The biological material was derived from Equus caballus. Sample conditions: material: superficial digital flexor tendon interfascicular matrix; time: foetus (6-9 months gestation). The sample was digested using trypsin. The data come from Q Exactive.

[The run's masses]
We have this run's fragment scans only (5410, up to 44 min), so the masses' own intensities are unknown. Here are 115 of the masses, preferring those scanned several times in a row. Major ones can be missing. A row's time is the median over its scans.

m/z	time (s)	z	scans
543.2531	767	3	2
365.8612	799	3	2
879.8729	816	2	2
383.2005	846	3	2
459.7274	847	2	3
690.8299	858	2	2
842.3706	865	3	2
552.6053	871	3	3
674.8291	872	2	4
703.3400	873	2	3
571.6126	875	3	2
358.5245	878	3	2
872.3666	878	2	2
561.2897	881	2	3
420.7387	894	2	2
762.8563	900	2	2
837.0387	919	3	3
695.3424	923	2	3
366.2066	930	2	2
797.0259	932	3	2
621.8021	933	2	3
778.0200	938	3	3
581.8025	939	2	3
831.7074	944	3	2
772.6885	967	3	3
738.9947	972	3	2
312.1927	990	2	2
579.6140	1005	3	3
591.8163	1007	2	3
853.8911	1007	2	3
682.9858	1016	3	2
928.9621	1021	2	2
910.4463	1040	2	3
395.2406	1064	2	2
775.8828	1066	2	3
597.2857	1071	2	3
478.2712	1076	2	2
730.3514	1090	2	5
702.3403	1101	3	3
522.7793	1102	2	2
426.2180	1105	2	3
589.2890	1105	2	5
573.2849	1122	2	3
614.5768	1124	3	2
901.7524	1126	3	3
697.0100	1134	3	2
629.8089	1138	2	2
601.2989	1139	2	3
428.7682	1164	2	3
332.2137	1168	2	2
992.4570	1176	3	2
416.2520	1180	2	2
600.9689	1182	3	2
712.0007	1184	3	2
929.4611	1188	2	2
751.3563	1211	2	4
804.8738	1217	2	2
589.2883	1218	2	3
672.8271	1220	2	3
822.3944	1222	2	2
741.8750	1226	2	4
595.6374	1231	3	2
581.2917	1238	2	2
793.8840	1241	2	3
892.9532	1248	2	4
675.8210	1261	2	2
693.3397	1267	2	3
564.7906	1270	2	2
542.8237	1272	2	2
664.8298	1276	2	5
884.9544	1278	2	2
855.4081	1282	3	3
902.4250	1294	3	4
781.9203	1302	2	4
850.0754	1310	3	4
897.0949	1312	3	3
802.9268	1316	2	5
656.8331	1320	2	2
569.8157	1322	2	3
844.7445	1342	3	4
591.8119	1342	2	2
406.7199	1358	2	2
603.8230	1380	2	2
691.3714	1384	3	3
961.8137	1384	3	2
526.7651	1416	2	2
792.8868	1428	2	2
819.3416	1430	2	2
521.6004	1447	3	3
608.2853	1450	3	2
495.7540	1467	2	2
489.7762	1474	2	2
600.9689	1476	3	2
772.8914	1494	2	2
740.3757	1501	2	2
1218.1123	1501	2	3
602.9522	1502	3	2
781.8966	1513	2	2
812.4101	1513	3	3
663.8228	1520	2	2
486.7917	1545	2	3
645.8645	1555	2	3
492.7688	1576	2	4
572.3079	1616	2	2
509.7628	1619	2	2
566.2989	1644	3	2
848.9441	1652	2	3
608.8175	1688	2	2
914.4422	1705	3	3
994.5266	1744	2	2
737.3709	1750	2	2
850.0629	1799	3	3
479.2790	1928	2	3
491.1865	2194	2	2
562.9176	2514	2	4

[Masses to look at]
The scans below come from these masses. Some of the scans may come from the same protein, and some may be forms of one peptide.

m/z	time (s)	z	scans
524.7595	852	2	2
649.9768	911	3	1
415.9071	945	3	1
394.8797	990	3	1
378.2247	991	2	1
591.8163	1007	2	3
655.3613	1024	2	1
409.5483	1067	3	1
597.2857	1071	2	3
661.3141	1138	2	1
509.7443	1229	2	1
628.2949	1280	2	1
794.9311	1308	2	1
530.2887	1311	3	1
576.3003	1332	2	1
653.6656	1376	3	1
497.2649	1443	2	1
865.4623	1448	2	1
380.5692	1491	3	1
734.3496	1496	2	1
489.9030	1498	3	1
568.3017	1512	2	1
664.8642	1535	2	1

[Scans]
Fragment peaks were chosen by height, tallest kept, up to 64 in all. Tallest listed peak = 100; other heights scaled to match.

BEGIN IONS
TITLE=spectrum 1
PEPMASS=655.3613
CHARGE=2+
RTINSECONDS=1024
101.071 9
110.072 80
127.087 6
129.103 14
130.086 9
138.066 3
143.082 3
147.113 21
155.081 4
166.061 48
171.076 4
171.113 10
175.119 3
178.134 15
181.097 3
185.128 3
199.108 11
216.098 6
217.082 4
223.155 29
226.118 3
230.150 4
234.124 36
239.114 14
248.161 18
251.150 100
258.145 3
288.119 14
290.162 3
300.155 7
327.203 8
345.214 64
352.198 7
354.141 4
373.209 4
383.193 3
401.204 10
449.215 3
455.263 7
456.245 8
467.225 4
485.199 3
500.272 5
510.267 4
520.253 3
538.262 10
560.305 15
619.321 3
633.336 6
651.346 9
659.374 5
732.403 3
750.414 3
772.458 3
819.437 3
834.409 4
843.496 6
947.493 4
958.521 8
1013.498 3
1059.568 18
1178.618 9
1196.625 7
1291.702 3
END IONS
Fragment ions:
147.113  y1 +K
248.161  y2 +T
345.214  y3 +P
560.305  y5 +SQ
659.374  y6 +V
772.458  y7 +L
843.496  y8 +A
958.521  y9 +D
1059.568  y10 +T
1196.625  y11 +H
251.150  b2 +LH
352.198  b3 +T
467.225  b4 +D
538.262  b5 +A
651.346  b6 +L
750.414  b7 +V
129.103  y1-H2O
130.086  y1-NH3
230.150  y2-H2O
327.203  y3-H2O
455.263  y4-H2O
456.245  y4-NH3
1178.618  y11-H2O
449.215  b4-H2O
520.253  b5-H2O
633.336  b6-H2O
732.403  b7-H2O
819.437  b8-H2O
947.493  b9-H2O
223.155  a2
510.267  a5
171.113  int. PT-CO
181.097  int. PT-H2O
185.128  int. AL
199.108  int. PT
216.098  int. SQ
217.082  int. TD
226.118  int. QP
239.114  int. HT
288.119  int. TDA
300.155  int. DAL
354.141  int. HTD
401.204  int. TDAL
101.071  imm Q
110.072  imm H
Best match: LHTDALVSQPTK
Estimated probability: 99%
Could also be: nothing close

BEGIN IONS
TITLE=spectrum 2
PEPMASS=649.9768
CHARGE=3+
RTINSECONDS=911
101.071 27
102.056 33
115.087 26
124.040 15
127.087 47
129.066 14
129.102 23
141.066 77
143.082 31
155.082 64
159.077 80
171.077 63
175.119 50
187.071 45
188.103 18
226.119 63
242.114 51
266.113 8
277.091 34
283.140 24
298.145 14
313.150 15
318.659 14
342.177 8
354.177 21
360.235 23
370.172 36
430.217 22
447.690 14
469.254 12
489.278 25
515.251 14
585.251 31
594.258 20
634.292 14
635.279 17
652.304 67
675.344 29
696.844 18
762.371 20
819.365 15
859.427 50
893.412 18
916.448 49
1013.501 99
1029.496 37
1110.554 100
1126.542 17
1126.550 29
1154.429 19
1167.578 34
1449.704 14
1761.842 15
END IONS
Fragment ions:
175.119  y1 +R
360.235  y3 +GK
489.278  y4 +E
675.344  y6 +GE
762.371  y7 +S
859.427  y8 +P
430.217  y8++
916.448  y9 +G
1013.501  y10 +P
1110.554  y11 +P
1167.578  y12 +G
696.844  y14++ +PQ
1449.704  y15 +G
1761.842  y19
187.071  b2 +GE
635.279  b8-H2O
159.077  a2
115.087  int. AA-CO
127.087  int. GP-CO
129.066  int. GA
143.082  int. AA
155.082  int. GP
171.077  int. P[+15.9949]G
226.119  int. PQ
242.114  int. P[+15.9949]GA
283.140  int. GPQ
313.150  int. P[+15.9949]GAA
354.177  int. AGPQ
370.172  int. P[+15.9949]GAAG
101.071  imm Q
102.056  imm E
Best match: GEP[+15.9949]GAAGPQGPPGPSGEEGKR
Estimated probability: 55%
Could also be: nothing close

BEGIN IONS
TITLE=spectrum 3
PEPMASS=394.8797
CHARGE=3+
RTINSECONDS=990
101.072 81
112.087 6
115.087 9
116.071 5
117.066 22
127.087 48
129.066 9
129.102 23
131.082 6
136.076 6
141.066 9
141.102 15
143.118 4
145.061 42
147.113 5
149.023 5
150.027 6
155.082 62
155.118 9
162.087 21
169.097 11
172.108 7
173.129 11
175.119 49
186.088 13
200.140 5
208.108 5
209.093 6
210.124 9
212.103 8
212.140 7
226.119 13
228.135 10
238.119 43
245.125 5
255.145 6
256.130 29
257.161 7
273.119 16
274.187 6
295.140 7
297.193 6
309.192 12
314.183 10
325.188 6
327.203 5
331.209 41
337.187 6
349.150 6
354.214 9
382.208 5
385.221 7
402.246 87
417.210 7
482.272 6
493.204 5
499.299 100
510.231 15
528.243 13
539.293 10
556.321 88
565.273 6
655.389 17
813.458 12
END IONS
Fragment ions:
175.119  y1 +R
274.187  y2 +V
331.209  y3 +G
402.246  y4 +A
499.299  y5 +P
556.321  y6 +G
655.389  y7 +V
813.458  y9 +GT
145.061  b2 +SG
273.119  b3 +Q
528.243  b6 +PGT
257.161  y2-NH3
314.183  y3-NH3
385.221  y4-NH3
482.272  y5-NH3
539.293  y6-NH3
510.231  b6-H2O
117.066  a2
245.125  a3
127.087  int. PG-CO
129.066  int. AG
141.102  int. PA-CO
155.082  int. PG
169.097  int. PA
186.088  int. GQ
226.119  int. QP
228.135  int. AGV
238.119  int. PGT-H2O
256.130  int. PGT
325.188  int. VGPA
101.072  imm Q
112.087  imm R-NH3
Best match: SGQPGTVGPAGVR
Estimated probability: 99%
Could also be: nothing close

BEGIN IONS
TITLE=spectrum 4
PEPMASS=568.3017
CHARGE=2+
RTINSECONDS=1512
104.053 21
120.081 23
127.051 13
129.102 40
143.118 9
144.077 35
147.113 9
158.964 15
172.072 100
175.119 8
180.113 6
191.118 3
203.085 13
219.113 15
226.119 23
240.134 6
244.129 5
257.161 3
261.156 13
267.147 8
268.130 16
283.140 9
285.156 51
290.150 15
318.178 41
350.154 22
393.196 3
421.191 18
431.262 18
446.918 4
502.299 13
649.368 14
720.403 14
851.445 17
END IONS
Fragment ions:
147.113  y1 +K
261.156  y2 +N
318.178  y3 +G
431.262  y4 +I
502.299  y5 +A
649.368  y6 +F
720.403  y7 +A
851.445  y8 +M
172.072  b2 +NG
285.156  b3 +I
129.102  y1-H2O
244.129  y2-NH3
267.147  b3-H2O
268.130  b3-NH3
144.077  a2
257.161  a3
191.118  int. AF-CO
203.085  int. MA
219.113  int. AF
290.150  int. AFA
350.154  int. MAF
421.191  int. MAFA
104.053  imm M
120.081  imm F
Best match: NGIMAFAIGNK
Estimated probability: 99%
Could also be: nothing close

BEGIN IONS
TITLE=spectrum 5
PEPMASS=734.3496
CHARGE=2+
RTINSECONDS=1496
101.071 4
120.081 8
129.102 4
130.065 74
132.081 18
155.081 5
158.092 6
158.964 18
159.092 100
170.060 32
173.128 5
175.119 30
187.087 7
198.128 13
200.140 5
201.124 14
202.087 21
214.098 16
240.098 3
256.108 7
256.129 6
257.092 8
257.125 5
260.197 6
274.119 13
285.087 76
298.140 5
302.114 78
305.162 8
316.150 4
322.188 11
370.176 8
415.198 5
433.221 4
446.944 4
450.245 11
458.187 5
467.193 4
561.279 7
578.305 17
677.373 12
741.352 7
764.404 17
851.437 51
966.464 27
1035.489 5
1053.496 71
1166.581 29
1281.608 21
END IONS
Fragment ions:
175.119  y1 +R
322.188  y2 +F
450.245  y3 +Q
578.305  y4 +Q
677.373  y5 +V
764.404  y6 +S
851.437  y7 +S
966.464  y8 +D
1053.496  y9 +S
1166.581  y10 +I
1281.608  y11 +D
302.114  b2 +WD
415.198  b3 +I
158.092  y1-NH3
305.162  y2-NH3
433.221  y3-NH3
561.279  y4-NH3
1035.489  y9-H2O
274.119  a2
173.128  int. IS-CO
201.124  int. IS
257.125  int. QQ
298.140  int. DIS-H2O
316.150  int. DIS
101.071  imm Q
120.081  imm F
159.092  imm W
Best match: WDISDSSVQQFR
Estimated probability: 99%
Could also be: nothing close

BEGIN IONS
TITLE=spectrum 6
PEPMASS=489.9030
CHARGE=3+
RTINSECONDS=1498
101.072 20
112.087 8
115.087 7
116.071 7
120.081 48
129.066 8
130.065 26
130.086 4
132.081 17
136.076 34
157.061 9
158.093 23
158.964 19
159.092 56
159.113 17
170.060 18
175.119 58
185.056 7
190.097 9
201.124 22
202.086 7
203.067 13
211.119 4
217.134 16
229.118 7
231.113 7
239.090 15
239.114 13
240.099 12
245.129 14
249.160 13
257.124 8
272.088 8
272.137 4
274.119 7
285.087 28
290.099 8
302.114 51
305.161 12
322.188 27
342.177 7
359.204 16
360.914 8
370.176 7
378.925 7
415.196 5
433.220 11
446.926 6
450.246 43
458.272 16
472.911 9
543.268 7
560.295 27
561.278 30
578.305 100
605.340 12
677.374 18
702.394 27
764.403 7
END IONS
The same neutral mass as scan 5, in a different charge state and at about the same time. Recurring here: scan 5's b2, b3, y1, y2, y3, y4, y5 and y6.
Fragment ions:
175.119  y1 +R
322.188  y2 +F
450.246  y3 +Q
578.305  y4 +Q
677.374  y5 +V
764.403  y6 +S
302.114  b2 +WD
415.196  b3 +I
158.093  y1-NH3
305.161  y2-NH3
433.220  y3-NH3
560.295  y4-H2O
561.278  y4-NH3
274.119  a2
185.056  int. SD-H2O
201.124  int. IS
203.067  int. SD
229.118  int. DI
257.124  int. QQ
272.088  int. SDS-H2O
290.099  int. SDS
101.072  imm Q
112.087  imm R-NH3
120.081  imm F
159.092  imm W
Best match: WDISDSSVQQFR
Estimated probability: 99%
Could also be: nothing close
Probable second peptide in the scan: YLPFVPSR, charge 2, m/z 489.78; its peaks: y3 359.204, y4 458.272, y5 605.340, y6 702.394

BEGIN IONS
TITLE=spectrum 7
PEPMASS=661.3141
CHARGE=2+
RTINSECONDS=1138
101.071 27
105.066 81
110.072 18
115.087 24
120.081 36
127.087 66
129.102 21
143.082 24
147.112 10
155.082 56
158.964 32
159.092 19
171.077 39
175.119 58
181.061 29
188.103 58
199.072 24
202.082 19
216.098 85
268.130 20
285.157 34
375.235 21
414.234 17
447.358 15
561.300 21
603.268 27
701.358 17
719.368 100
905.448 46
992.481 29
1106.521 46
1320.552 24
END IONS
Fragment ions:
175.119  y1 +R
375.235  y3 +SL
561.300  y5 +GE
719.368  y7 +GT
905.448  y8 +W
992.481  y9 +S
1106.521  y10 +N
216.098  b2 +SQ
701.358  y7-H2O
199.072  b2-NH3
188.103  a2
202.082  int. NS
101.071  imm Q
159.092  imm W
Best match: SQNSWGTGESLR
Estimated probability: 99%
Could also be: nothing close

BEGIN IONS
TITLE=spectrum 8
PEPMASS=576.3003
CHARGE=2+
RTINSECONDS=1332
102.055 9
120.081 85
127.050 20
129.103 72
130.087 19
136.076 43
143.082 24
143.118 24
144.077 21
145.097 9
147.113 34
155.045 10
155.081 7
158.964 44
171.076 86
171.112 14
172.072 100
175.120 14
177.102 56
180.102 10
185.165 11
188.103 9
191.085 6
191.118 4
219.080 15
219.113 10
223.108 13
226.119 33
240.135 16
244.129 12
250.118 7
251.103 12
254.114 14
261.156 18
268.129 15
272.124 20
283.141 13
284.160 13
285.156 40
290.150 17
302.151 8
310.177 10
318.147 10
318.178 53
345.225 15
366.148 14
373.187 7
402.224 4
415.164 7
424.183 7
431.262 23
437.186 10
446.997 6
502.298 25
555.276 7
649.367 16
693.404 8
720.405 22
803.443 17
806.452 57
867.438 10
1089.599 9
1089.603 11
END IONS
Compared with scan 4, this peptide measures about 16.00 Da heavier. The peaks in common include scan 4's b3, y1, y2, y3, y4, y5, y6 and y7. Moved by the same mass: that scan's y8 to 867.438.
Fragment ions:
147.113  y1 +K
261.156  y2 +N
318.178  y3 +G
431.262  y4 +I
502.298  y5 +A
649.367  y6 +F
720.405  y7 +A
867.438  y8 +M[+15.9949]
172.072  b2 +NG
285.156  b3 +I
129.103  y1-H2O
130.087  y1-NH3
244.129  y2-NH3
803.443  y8-CH4SO
155.045  b2-NH3
268.129  b3-NH3
415.164  b4-NH3
144.077  a2
290.150  int. AFA
318.147  int. GIM[+15.9949]
366.148  int. M[+15.9949]AF
437.186  int. M[+15.9949]AFA
120.081  imm F
Best match: NGIM[+15.9949]AFAIGNK
Estimated probability: 99%
Could also be: nothing close

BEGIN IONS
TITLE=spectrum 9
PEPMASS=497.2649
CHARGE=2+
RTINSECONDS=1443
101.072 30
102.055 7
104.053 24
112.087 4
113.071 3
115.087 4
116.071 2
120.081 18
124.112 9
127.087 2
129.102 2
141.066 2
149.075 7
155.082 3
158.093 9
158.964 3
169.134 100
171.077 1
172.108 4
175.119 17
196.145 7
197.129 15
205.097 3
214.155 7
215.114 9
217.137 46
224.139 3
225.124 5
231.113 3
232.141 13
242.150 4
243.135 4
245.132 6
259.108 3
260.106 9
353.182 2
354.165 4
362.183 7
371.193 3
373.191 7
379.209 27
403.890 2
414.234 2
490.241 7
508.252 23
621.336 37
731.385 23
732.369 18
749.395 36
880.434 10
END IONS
Fragment ions:
175.119  y1 +R
232.141  y2 +G
379.209  y3 +F
508.252  y4 +E
621.336  y5 +L
749.395  y6 +Q
880.434  y7 +M
245.132  b2 +LM
373.191  b3 +Q
158.093  y1-NH3
215.114  y2-NH3
362.183  y3-NH3
490.241  y4-H2O
731.385  y6-H2O
732.369  y6-NH3
217.137  a2
205.097  int. FG
214.155  int. QL-CO
225.124  int. LE-H2O
242.150  int. QL
243.135  int. LE
260.106  int. MQ
353.182  int. QLE-H2O
371.193  int. QLE
101.072  imm Q
102.055  imm E
104.053  imm M
112.087  imm R-NH3
120.081  imm F
Best match: LMQLEFGR
Estimated probability: 99%
Could also be: nothing close

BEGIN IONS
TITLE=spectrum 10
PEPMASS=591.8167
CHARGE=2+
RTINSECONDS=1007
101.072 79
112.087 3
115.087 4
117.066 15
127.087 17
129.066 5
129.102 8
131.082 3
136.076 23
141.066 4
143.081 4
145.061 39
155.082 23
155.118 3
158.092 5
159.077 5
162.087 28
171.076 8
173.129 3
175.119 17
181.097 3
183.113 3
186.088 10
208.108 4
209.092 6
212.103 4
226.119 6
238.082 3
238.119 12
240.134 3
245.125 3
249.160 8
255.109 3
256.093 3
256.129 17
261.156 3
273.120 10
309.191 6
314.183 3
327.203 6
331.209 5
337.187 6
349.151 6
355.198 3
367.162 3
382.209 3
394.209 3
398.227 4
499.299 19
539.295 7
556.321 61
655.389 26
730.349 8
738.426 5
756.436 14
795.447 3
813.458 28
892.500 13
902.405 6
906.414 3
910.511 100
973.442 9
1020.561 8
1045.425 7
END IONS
The same neutral mass as scan 3, in a different charge state and at about the same time. Recurring here: scan 3's b2, b3, y1, y3, y5, y6, y7 and y9.
Fragment ions:
175.119  y1 +R
331.209  y3 +GV
499.299  y5 +PA
556.321  y6 +G
655.389  y7 +V
756.436  y8 +T
813.458  y9 +G
910.511  y10 +P
145.061  b2 +SG
273.120  b3 +Q
158.092  y1-NH3
314.183  y3-NH3
539.295  y6-NH3
738.426  y8-H2O
795.447  y9-H2O
398.227  y9-H2O++
892.500  y10-H2O
1020.561  y11-H2O
255.109  b3-H2O
256.093  b3-NH3
117.066  a2
245.125  a3
127.087  int. PG-CO
129.066  int. AG
131.082  int. GT-CO
141.066  int. GT-H2O
155.082  int. PG
159.077  int. GT
186.088  int. GQ
226.119  int. QP
238.119  int. PGT-H2O
256.129  int. PGT
355.198  int. PGTV
101.072  imm Q
112.087  imm R-NH3
Best match: SGQPGTVGPAGVR
Estimated probability: 99%
Could also be: nothing close

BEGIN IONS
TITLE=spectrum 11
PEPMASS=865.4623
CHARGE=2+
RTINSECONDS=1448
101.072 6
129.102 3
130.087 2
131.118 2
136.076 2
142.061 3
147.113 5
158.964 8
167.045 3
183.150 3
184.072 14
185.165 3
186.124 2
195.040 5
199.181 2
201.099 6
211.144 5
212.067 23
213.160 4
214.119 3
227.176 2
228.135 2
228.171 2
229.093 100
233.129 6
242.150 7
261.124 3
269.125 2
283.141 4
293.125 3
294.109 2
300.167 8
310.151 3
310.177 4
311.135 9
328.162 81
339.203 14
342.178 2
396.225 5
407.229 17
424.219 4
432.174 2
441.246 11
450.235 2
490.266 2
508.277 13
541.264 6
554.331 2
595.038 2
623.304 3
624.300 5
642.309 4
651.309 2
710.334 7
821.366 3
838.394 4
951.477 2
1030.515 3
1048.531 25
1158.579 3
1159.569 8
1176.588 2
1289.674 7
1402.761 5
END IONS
Fragment ions:
147.113  y1 +K
310.177  y2 +Y
407.229  y3 +P
508.277  y4 +T
623.304  y5 +D
710.334  y6 +S
838.394  y7 +Q
951.477  y8 +L
1048.531  y9 +P
1176.588  y10 +Q
1289.674  y11 +L
1402.761  y12 +I
229.093  b2 +NN
328.162  b3 +V
441.246  b4 +I
554.331  b5 +L
129.102  y1-H2O
130.087  y1-NH3
490.266  y4-H2O
821.366  y7-NH3
1030.515  y9-H2O
1158.579  y10-H2O
1159.569  y10-NH3
212.067  b2-NH3
310.151  b3-H2O
311.135  b3-NH3
424.219  b4-NH3
201.099  a2
300.167  a3
183.150  int. PL-CO
185.165  int. VI-CO
186.124  int. NV-CO
199.181  int. IL-CO
211.144  int. PL
213.160  int. VI
214.119  int. NV
227.176  int. IL
233.129  int. PY-CO
242.150  int. LQ
261.124  int. PY
339.203  int. LQP
432.174  int. QSDT
541.264  int. PLQSD
642.309  int. PLQSDT
101.072  imm Q
136.076  imm Y
Best match: NNVILQPLQSDTPYK
Estimated probability: 99%
Could also be: nothing close

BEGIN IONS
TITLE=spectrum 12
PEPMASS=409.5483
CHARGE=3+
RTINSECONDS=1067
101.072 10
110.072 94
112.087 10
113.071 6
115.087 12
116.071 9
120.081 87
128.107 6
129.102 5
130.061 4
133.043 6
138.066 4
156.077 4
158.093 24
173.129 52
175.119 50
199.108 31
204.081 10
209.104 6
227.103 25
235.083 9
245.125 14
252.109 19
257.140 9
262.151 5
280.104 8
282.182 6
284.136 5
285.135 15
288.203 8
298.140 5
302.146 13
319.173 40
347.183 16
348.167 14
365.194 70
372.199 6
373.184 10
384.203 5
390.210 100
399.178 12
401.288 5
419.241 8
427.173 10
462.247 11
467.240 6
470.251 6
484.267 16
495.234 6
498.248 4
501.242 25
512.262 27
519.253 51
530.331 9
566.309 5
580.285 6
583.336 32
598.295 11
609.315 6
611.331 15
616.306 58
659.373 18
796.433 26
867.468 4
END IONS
Fragment ions:
175.119  y1 +R
262.151  y2 +S
319.173  y3 +G
390.210  y4 +A
519.253  y5 +E
616.306  y6 +P
365.194  b3 +LNH
512.262  b4 +F
611.331  b5 +V
158.093  y1-NH3
245.125  y2-NH3
302.146  y3-NH3
372.199  y4-H2O
373.184  y4-NH3
501.242  y5-H2O
598.295  y6-H2O
347.183  b3-H2O
348.167  b3-NH3
495.234  b4-NH3
484.267  a4
583.336  a5
199.108  int. PE-CO
227.103  int. PE
252.109  int. NH
257.140  int. HF-CO
285.135  int. HF
298.140  int. PEA
384.203  int. HFV
399.178  int. NHF
498.248  int. NHFV
110.072  imm H
112.087  imm R-NH3
120.081  imm F
Best match: LNHFVPEAGSR
Estimated probability: 99%
Could also be: nothing close

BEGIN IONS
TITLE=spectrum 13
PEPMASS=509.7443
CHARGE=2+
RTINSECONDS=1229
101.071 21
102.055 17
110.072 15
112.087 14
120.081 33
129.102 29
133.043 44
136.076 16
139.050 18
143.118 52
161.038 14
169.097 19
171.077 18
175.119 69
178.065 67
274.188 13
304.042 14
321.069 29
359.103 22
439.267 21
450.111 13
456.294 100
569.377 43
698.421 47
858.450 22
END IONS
Fragment ions:
175.119  y1 +R
456.294  y4 +PAL
569.377  y5 +L
698.421  y6 +E
858.450  y7 +C[+57.0215]
321.069  b2 +C[+57.0215]C[+57.0215]
450.111  b3 +E
439.267  y4-NH3
133.043  a1
169.097  int. PA
102.055  imm E
112.087  imm R-NH3
Best match: C[+57.0215]C[+57.0215]ELPALR
Estimated probability: 99%
Could also be: nothing close

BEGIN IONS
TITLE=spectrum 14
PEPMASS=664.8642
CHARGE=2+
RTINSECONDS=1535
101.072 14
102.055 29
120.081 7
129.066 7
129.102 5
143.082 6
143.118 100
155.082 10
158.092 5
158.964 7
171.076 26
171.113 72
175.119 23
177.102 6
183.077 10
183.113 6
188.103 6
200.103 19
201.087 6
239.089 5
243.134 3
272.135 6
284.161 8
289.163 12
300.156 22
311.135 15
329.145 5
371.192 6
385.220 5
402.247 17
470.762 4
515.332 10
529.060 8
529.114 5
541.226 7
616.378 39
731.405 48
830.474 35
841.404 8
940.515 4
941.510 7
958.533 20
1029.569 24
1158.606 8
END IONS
Fragment ions:
175.119  y1 +R
289.163  y2 +N
402.247  y3 +L
515.332  y4 +I
616.378  y5 +T
731.405  y6 +D
830.474  y7 +V
958.533  y8 +Q
1029.569  y9 +A
1158.606  y10 +E
171.113  b2 +GL
300.156  b3 +E
371.192  b4 +A
158.092  y1-NH3
272.135  y2-NH3
385.220  y3-NH3
940.515  y8-H2O
941.510  y8-NH3
470.762  y8-H2O++
143.118  a2
183.077  int. EA-H2O
200.103  int. AQ
201.087  int. EA
243.134  int. LE
311.135  int. EAQ-H2O
329.145  int. EAQ
101.072  imm Q
102.055  imm E
Best match: GLEAQVDTILNR
Estimated probability: 99%
Could also be: nothing close

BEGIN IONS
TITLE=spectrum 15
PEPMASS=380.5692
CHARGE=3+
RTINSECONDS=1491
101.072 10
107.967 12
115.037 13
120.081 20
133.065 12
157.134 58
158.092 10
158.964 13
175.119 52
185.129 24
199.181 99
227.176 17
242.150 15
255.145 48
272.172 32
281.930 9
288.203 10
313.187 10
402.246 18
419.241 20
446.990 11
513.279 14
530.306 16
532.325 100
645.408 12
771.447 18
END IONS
Fragment ions:
175.119  y1 +R
288.203  y2 +I
402.246  y3 +N
530.306  y4 +Q
771.447  y7 +GAL
185.129  b2 +AL
158.092  y1-NH3
513.279  y4-NH3
157.134  a2
242.150  int. ALG
313.187  int. ALQ
101.072  imm Q
Best match: ALALGALQNIR
Estimated probability: 99%
Could also be: nothing close

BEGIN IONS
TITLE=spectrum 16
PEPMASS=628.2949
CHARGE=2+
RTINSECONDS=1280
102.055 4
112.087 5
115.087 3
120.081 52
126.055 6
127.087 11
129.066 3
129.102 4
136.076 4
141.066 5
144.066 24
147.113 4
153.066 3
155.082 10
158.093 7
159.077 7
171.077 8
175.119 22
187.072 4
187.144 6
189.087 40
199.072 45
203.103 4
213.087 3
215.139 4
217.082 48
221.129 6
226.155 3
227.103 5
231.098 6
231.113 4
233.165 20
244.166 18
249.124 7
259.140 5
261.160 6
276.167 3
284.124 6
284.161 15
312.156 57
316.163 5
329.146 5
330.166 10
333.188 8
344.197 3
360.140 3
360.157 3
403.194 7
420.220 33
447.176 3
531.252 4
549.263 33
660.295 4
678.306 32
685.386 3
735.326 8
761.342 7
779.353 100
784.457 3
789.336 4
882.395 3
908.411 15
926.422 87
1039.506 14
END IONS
Fragment ions:
175.119  y1 +R
276.167  y2 +T
333.188  y3 +G
420.220  y4 +S
549.263  y5 +E
678.306  y6 +E
779.353  y7 +T
926.422  y8 +F
1039.506  y9 +L
217.082  b2 +DT
330.166  b3 +L
158.093  y1-NH3
259.140  y2-NH3
316.163  y3-NH3
403.194  y4-NH3
531.252  y5-H2O
660.295  y6-H2O
761.342  y7-H2O
908.411  y8-H2O
199.072  b2-H2O
312.156  b3-H2O
189.087  a2
141.066  int. GT-H2O
159.077  int. GT
187.144  int. TL-CO
203.103  int. TE-CO
213.087  int. TE-H2O
215.139  int. TL
221.129  int. FT-CO
231.098  int. TE
231.113  int. FT-H2O
233.165  int. LF-CO
249.124  int. FT
261.160  int. LF
360.140  int. TEE
447.176  int. TEES
102.055  imm E
112.087  imm R-NH3
120.081  imm F
Best match: DTLFTEESGTR
Estimated probability: 99%
Could also be: nothing close

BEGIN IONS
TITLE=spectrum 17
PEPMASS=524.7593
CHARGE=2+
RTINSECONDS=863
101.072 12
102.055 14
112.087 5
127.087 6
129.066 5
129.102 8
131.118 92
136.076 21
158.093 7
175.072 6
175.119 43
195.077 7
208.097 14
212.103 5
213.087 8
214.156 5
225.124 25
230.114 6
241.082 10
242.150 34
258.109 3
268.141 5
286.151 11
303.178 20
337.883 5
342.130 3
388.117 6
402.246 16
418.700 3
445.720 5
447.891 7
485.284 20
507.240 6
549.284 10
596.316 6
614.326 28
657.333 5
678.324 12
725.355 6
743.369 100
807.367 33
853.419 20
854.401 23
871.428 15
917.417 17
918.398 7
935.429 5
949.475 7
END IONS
Fragment ions:
175.119  y1 +R
303.178  y2 +Q
402.246  y3 +V
549.284  y4 +M[+15.9949]
678.324  y5 +E
807.367  y6 +E
935.429  y7 +Q
242.150  b2 +LQ
158.093  y1-NH3
286.151  y2-NH3
485.284  y4-CH4SO
614.326  y5-CH4SO
743.369  y6-CH4SO
871.428  y7-CH4SO
917.417  y7-H2O
918.398  y7-NH3
225.124  b2-NH3
214.156  a2
101.072  imm Q
102.055  imm E
112.087  imm R-NH3
Best match: LQEEM[+15.9949]VQR
Estimated probability: 99%
Could also be: nothing close

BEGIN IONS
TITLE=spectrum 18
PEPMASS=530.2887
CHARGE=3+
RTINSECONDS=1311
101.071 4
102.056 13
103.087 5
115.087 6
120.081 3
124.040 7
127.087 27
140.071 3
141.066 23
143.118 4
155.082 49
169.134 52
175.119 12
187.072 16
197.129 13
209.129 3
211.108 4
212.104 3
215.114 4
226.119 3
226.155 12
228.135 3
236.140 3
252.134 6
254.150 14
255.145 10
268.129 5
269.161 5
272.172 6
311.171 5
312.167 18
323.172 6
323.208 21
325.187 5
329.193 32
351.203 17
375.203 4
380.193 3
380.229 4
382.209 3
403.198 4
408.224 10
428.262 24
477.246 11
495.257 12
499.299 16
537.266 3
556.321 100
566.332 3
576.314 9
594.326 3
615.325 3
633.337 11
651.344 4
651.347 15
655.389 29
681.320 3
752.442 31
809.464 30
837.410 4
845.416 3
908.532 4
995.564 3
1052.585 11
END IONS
Fragment ions:
175.119  y1 +R
272.172  y2 +P
329.193  y3 +G
428.262  y4 +V
499.299  y5 +A
556.321  y6 +G
655.389  y7 +V
752.442  y8 +P
809.464  y9 +G
908.532  y10 +V
995.564  y11 +S
1052.585  y12 +G
187.072  b2 +GE
537.266  b6
681.320  b8 +GS
837.410  b10 +VG
255.145  y2-NH3
312.167  y3-NH3
127.087  int. PG-CO
155.082  int. PG
169.134  int. PV-CO
197.129  int. PV
228.135  int. VGA
252.134  int. PGP
254.150  int. GPV
311.171  int. GPVG
325.187  int. PVGA
351.203  int. PGPV
408.224  int. PGPVG
495.257  int. PGPVGS
102.056  imm E
Best match: GEPGPVGSVGPVGAVGPR
Estimated probability: 99%
Could also be: nothing close

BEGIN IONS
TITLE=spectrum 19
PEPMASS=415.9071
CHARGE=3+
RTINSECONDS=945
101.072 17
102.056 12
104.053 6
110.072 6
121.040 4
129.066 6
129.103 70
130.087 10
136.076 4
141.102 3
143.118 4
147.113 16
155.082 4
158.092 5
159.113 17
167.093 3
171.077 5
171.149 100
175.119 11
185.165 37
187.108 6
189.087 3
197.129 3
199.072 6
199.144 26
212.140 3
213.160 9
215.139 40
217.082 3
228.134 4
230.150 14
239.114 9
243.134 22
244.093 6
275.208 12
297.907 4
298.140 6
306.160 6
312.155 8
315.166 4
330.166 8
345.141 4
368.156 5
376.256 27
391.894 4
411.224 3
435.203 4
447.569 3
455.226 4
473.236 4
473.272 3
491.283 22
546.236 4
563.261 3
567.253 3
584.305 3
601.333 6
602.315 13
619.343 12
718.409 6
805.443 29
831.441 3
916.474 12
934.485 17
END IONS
Fragment ions:
147.113  y1 +K
275.208  y2 +K
376.256  y3 +T
491.283  y4 +D
619.343  y5 +Q
718.409  y6 +V
805.443  y7 +S
934.485  y8 +E
199.144  b2 +VV
129.103  y1-H2O
130.087  y1-NH3
473.272  y4-H2O
601.333  y5-H2O
602.315  y5-NH3
916.474  y8-H2O
171.149  a2
159.113  int. SV-CO
185.165  int. VI-CO
187.108  int. SV
189.087  int. ES-CO
199.072  int. ES-H2O
212.140  int. TK-H2O
213.160  int. VI
215.139  int. IE-CO
217.082  int. ES
228.134  int. VQ
230.150  int. TK
243.134  int. IE
244.093  int. QD
312.155  int. IES-H2O
315.166  int. SVQ
330.166  int. IES
345.141  int. QDT
473.236  int. QDTK
101.072  imm Q
102.056  imm E
Best match: VVIESVQDTKK
Estimated probability: 99%
Could also be: nothing close

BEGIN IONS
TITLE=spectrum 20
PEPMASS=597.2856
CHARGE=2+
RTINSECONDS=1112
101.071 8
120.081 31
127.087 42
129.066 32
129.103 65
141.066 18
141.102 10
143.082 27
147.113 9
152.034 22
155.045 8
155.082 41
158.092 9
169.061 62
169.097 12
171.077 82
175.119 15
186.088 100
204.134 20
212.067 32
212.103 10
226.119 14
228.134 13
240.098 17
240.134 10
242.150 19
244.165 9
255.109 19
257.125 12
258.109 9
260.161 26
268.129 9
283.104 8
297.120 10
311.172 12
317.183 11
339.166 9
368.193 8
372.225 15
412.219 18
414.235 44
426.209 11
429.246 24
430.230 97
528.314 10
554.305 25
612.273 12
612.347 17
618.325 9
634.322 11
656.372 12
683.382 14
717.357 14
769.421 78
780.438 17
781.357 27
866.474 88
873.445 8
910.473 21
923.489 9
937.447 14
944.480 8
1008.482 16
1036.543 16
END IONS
Fragment ions: none
Best match: no reliable match

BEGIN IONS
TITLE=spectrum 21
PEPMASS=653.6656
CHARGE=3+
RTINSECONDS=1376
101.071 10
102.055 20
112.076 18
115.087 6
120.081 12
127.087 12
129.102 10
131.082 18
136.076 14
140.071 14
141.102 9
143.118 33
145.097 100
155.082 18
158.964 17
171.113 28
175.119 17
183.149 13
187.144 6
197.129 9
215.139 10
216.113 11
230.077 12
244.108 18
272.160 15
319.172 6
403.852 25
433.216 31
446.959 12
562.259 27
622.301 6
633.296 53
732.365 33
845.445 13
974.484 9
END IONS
Fragment ions:
175.119  y1 +R
433.216  y4 +GNS
562.259  y5 +E
633.296  y6 +A
732.365  y7 +V
845.445  y8 +L
974.484  y9 +E
171.113  b2 +AV
272.160  b3 +T
143.118  a2
101.071  imm Q
102.055  imm E
Best match: AVTLQGSNDVELVAEGNSR
Estimated probability: 99%
Could also be: nothing close

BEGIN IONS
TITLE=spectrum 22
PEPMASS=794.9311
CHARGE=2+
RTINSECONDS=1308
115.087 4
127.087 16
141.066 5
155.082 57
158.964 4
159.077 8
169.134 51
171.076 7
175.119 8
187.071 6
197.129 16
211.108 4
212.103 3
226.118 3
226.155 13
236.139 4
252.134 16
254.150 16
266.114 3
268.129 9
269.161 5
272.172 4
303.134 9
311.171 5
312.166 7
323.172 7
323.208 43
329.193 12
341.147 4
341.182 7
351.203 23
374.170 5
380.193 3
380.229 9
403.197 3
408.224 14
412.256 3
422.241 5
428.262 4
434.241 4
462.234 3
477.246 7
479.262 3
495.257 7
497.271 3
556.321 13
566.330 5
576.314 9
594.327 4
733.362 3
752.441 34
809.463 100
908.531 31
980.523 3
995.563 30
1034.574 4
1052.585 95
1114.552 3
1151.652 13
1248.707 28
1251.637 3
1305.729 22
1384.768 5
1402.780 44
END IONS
The same neutral mass as scan 18, in a different charge state and at about the same time. Recurring here: that scan's y3, y4, y6, y8, y9, y10, y11 and y12.
Fragment ions:
175.119  y1 +R
272.172  y2 +P
329.193  y3 +G
428.262  y4 +V
556.321  y6 +GA
752.441  y8 +PV
809.463  y9 +G
908.531  y10 +V
995.563  y11 +S
1052.585  y12 +G
1151.652  y13 +V
1248.707  y14 +P
1305.729  y15 +G
1402.780  y16 +P
187.071  b2 +GE
341.147  b4 +PG
312.166  y3-NH3
1034.574  y12-H2O
1384.768  y16-H2O
266.114  b3-H2O
159.077  a2
127.087  int. PG-CO
155.082  int. PG
169.134  int. PV-CO
197.129  int. PV
252.134  int. PGP
254.150  int. GPV
311.171  int. GPVG
341.182  int. PVGS
351.203  int. PGPV
408.224  int. PGPVG
495.257  int. PGPVGS
497.271  int. PVGSVG
Best match: GEPGPVGSVGPVGAVGPR
Estimated probability: 99%
Could also be: nothing close

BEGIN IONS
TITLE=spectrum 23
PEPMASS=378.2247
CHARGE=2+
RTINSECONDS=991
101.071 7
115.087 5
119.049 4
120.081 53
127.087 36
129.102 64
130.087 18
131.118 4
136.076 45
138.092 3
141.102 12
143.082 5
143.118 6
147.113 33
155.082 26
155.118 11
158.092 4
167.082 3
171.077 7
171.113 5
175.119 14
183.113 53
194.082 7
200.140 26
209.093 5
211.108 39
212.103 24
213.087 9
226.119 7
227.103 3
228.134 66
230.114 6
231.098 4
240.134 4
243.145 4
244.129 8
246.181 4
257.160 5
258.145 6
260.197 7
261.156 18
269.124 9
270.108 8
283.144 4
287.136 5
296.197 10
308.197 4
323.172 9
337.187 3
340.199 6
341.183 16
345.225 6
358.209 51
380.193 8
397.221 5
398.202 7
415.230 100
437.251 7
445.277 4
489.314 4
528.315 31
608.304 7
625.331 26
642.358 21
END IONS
Fragment ions:
147.113  y1 +K
261.156  y2 +N
358.209  y3 +P
415.230  y4 +G
528.315  y5 +I
642.358  y6 +N
228.134  b2 +LN
129.102  y1-H2O
130.087  y1-NH3
243.145  y2-H2O
244.129  y2-NH3
340.199  y3-H2O
341.183  y3-NH3
397.221  y4-H2O
398.202  y4-NH3
625.331  y6-NH3
211.108  b2-NH3
200.140  a2
127.087  int. GP-CO
143.118  int. IG-CO
155.082  int. GP
171.113  int. IG
212.103  int. PN
269.124  int. GPN
Best match: LNIGPNK
Estimated probability: 99%
Could also be: nothing close

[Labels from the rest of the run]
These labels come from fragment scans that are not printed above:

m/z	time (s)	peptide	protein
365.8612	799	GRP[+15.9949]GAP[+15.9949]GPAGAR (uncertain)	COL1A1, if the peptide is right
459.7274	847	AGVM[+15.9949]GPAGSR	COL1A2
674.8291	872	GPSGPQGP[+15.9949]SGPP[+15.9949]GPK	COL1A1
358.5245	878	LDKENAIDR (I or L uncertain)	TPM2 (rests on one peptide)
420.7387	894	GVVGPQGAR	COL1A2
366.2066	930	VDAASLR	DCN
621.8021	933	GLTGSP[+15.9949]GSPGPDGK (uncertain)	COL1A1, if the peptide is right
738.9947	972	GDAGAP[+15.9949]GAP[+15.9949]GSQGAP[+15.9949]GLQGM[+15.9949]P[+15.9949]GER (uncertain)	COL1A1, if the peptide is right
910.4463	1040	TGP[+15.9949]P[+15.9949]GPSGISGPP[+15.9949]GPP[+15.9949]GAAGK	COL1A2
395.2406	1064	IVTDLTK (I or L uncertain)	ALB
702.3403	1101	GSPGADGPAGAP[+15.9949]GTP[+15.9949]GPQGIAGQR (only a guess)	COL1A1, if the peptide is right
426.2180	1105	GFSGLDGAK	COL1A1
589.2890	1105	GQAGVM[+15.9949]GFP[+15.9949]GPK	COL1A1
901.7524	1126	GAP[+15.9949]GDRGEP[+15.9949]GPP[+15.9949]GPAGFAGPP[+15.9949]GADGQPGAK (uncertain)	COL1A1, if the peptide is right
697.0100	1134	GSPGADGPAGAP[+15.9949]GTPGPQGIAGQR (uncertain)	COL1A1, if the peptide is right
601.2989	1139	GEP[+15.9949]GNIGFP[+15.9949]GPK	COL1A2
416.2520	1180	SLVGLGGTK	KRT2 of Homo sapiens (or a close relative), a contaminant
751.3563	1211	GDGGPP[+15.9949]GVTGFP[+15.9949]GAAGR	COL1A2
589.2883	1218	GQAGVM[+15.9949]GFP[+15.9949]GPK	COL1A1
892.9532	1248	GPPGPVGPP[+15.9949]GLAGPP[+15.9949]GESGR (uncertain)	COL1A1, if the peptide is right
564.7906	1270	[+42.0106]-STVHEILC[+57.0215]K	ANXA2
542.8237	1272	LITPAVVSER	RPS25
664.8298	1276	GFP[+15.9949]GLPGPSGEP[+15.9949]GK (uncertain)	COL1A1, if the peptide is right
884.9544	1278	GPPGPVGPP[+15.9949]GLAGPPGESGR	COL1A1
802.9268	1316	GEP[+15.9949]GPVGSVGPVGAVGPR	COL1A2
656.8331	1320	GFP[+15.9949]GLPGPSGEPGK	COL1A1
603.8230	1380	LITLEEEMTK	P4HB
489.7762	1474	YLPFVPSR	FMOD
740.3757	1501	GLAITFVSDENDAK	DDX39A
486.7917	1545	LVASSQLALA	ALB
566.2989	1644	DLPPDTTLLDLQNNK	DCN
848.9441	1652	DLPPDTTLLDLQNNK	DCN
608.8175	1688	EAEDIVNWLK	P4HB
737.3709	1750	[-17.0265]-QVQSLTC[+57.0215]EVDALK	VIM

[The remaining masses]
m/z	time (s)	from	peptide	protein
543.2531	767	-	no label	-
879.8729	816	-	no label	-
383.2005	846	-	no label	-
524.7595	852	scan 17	LQEEM[+15.9949]VQR	VIM
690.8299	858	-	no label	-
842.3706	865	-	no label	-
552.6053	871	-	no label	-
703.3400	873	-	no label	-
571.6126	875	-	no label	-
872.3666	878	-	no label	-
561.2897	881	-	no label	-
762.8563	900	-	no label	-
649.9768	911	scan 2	GEP[+15.9949]GAAGPQGPPGPSGEEGKR (uncertain)	COL1A2, if the peptide is right
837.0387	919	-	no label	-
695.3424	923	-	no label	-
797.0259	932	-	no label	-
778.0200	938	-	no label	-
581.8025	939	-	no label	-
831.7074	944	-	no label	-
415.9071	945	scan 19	VVIESVQDTKK	COL14A1
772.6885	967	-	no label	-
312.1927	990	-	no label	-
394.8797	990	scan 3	SGQPGTVGPAGVR	COL1A2
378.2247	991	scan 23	LNIGPNK	COL6A3
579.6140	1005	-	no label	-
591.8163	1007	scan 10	SGQPGTVGPAGVR	COL1A2
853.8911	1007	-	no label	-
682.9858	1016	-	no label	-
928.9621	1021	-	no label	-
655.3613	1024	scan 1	LHTDALVSQPTK	COL14A1
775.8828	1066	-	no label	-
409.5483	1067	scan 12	LNHFVPEAGSR	COL6A3
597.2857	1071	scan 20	no label	-
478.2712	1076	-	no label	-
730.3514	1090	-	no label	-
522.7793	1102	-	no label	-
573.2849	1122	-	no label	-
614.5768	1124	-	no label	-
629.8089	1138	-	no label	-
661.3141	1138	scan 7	SQNSWGTGESLR	LMNB2
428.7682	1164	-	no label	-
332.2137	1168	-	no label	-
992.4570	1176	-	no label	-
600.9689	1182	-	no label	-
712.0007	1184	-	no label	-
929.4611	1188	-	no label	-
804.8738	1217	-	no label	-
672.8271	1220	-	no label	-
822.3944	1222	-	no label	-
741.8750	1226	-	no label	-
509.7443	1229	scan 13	C[+57.0215]C[+57.0215]ELPALR	COL14A1
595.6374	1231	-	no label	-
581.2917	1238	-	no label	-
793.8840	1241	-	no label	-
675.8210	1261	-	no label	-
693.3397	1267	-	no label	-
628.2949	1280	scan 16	DTLFTEESGTR	COL14A1
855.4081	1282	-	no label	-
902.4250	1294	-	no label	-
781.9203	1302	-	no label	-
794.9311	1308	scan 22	GEPGPVGSVGPVGAVGPR	COL1A2
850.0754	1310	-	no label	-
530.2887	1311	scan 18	GEPGPVGSVGPVGAVGPR	COL1A2
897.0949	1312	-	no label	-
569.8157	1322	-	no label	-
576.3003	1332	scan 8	NGIM[+15.9949]AFAIGNK	COL6A3
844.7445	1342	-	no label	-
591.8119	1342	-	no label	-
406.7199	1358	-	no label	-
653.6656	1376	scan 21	AVTLQGSNDVELVAEGNSR	COL1A2
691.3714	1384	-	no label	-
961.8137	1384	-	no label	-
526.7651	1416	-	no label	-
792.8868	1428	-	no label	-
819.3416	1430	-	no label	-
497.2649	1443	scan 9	LMQLEFGR	COL6A3
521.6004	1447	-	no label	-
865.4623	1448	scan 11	NNVILQPLQSDTPYK	COL12A1
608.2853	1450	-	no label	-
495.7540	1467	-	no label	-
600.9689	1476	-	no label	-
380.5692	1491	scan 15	ALALGALQNIR	COL12A1
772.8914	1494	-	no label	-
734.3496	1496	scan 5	WDISDSSVQQFR	COL14A1
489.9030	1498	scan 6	WDISDSSVQQFR	COL14A1
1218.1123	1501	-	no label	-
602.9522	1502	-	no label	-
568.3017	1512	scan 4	NGIMAFAIGNK	COL6A3
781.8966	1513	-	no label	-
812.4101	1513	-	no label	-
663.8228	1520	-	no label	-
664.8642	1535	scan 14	GLEAQVDTILNR	COL6A3
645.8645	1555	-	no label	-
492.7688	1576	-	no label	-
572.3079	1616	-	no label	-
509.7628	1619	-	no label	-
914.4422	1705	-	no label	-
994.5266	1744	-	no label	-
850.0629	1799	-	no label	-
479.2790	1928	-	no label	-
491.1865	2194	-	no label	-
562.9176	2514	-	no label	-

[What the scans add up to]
- Scans 1, 5, 6, 13, 16 and 19: 5 peptides of Collagen alpha-1(XIV) chain (COL14A1, A0A9L0RD15). These scans cover residues 755-766, 950-960, 1121-1131, 1264-1275 and 1432-1439 of its 1796 residues.
- Scans 3, 10, 18, 21 and 22: 3 peptides of Collagen type I alpha 2 chain (COL1A2, F6RTI8). These scans cover residues 977-994, 1066-1078 and 1287-1305 of its 1364 residues. Scan 2 may belong here too.
- Scans 4, 8, 9, 12, 14 and 23: 5 peptides of Collagen alpha-3(VI) chain (COL6A3, A0A5F5PTP6). These scans cover residues 681-691, 1572-1578, 1834-1844, 1963-1974 and 2097-2104 of its 3273 residues.
- Scans 11 and 15: 2 peptides of Collagen alpha-1(XII) chain (COL12A1, A0A3Q2HPX3). These scans cover residues 2080-2094 and 2387-2397 of its 3120 residues.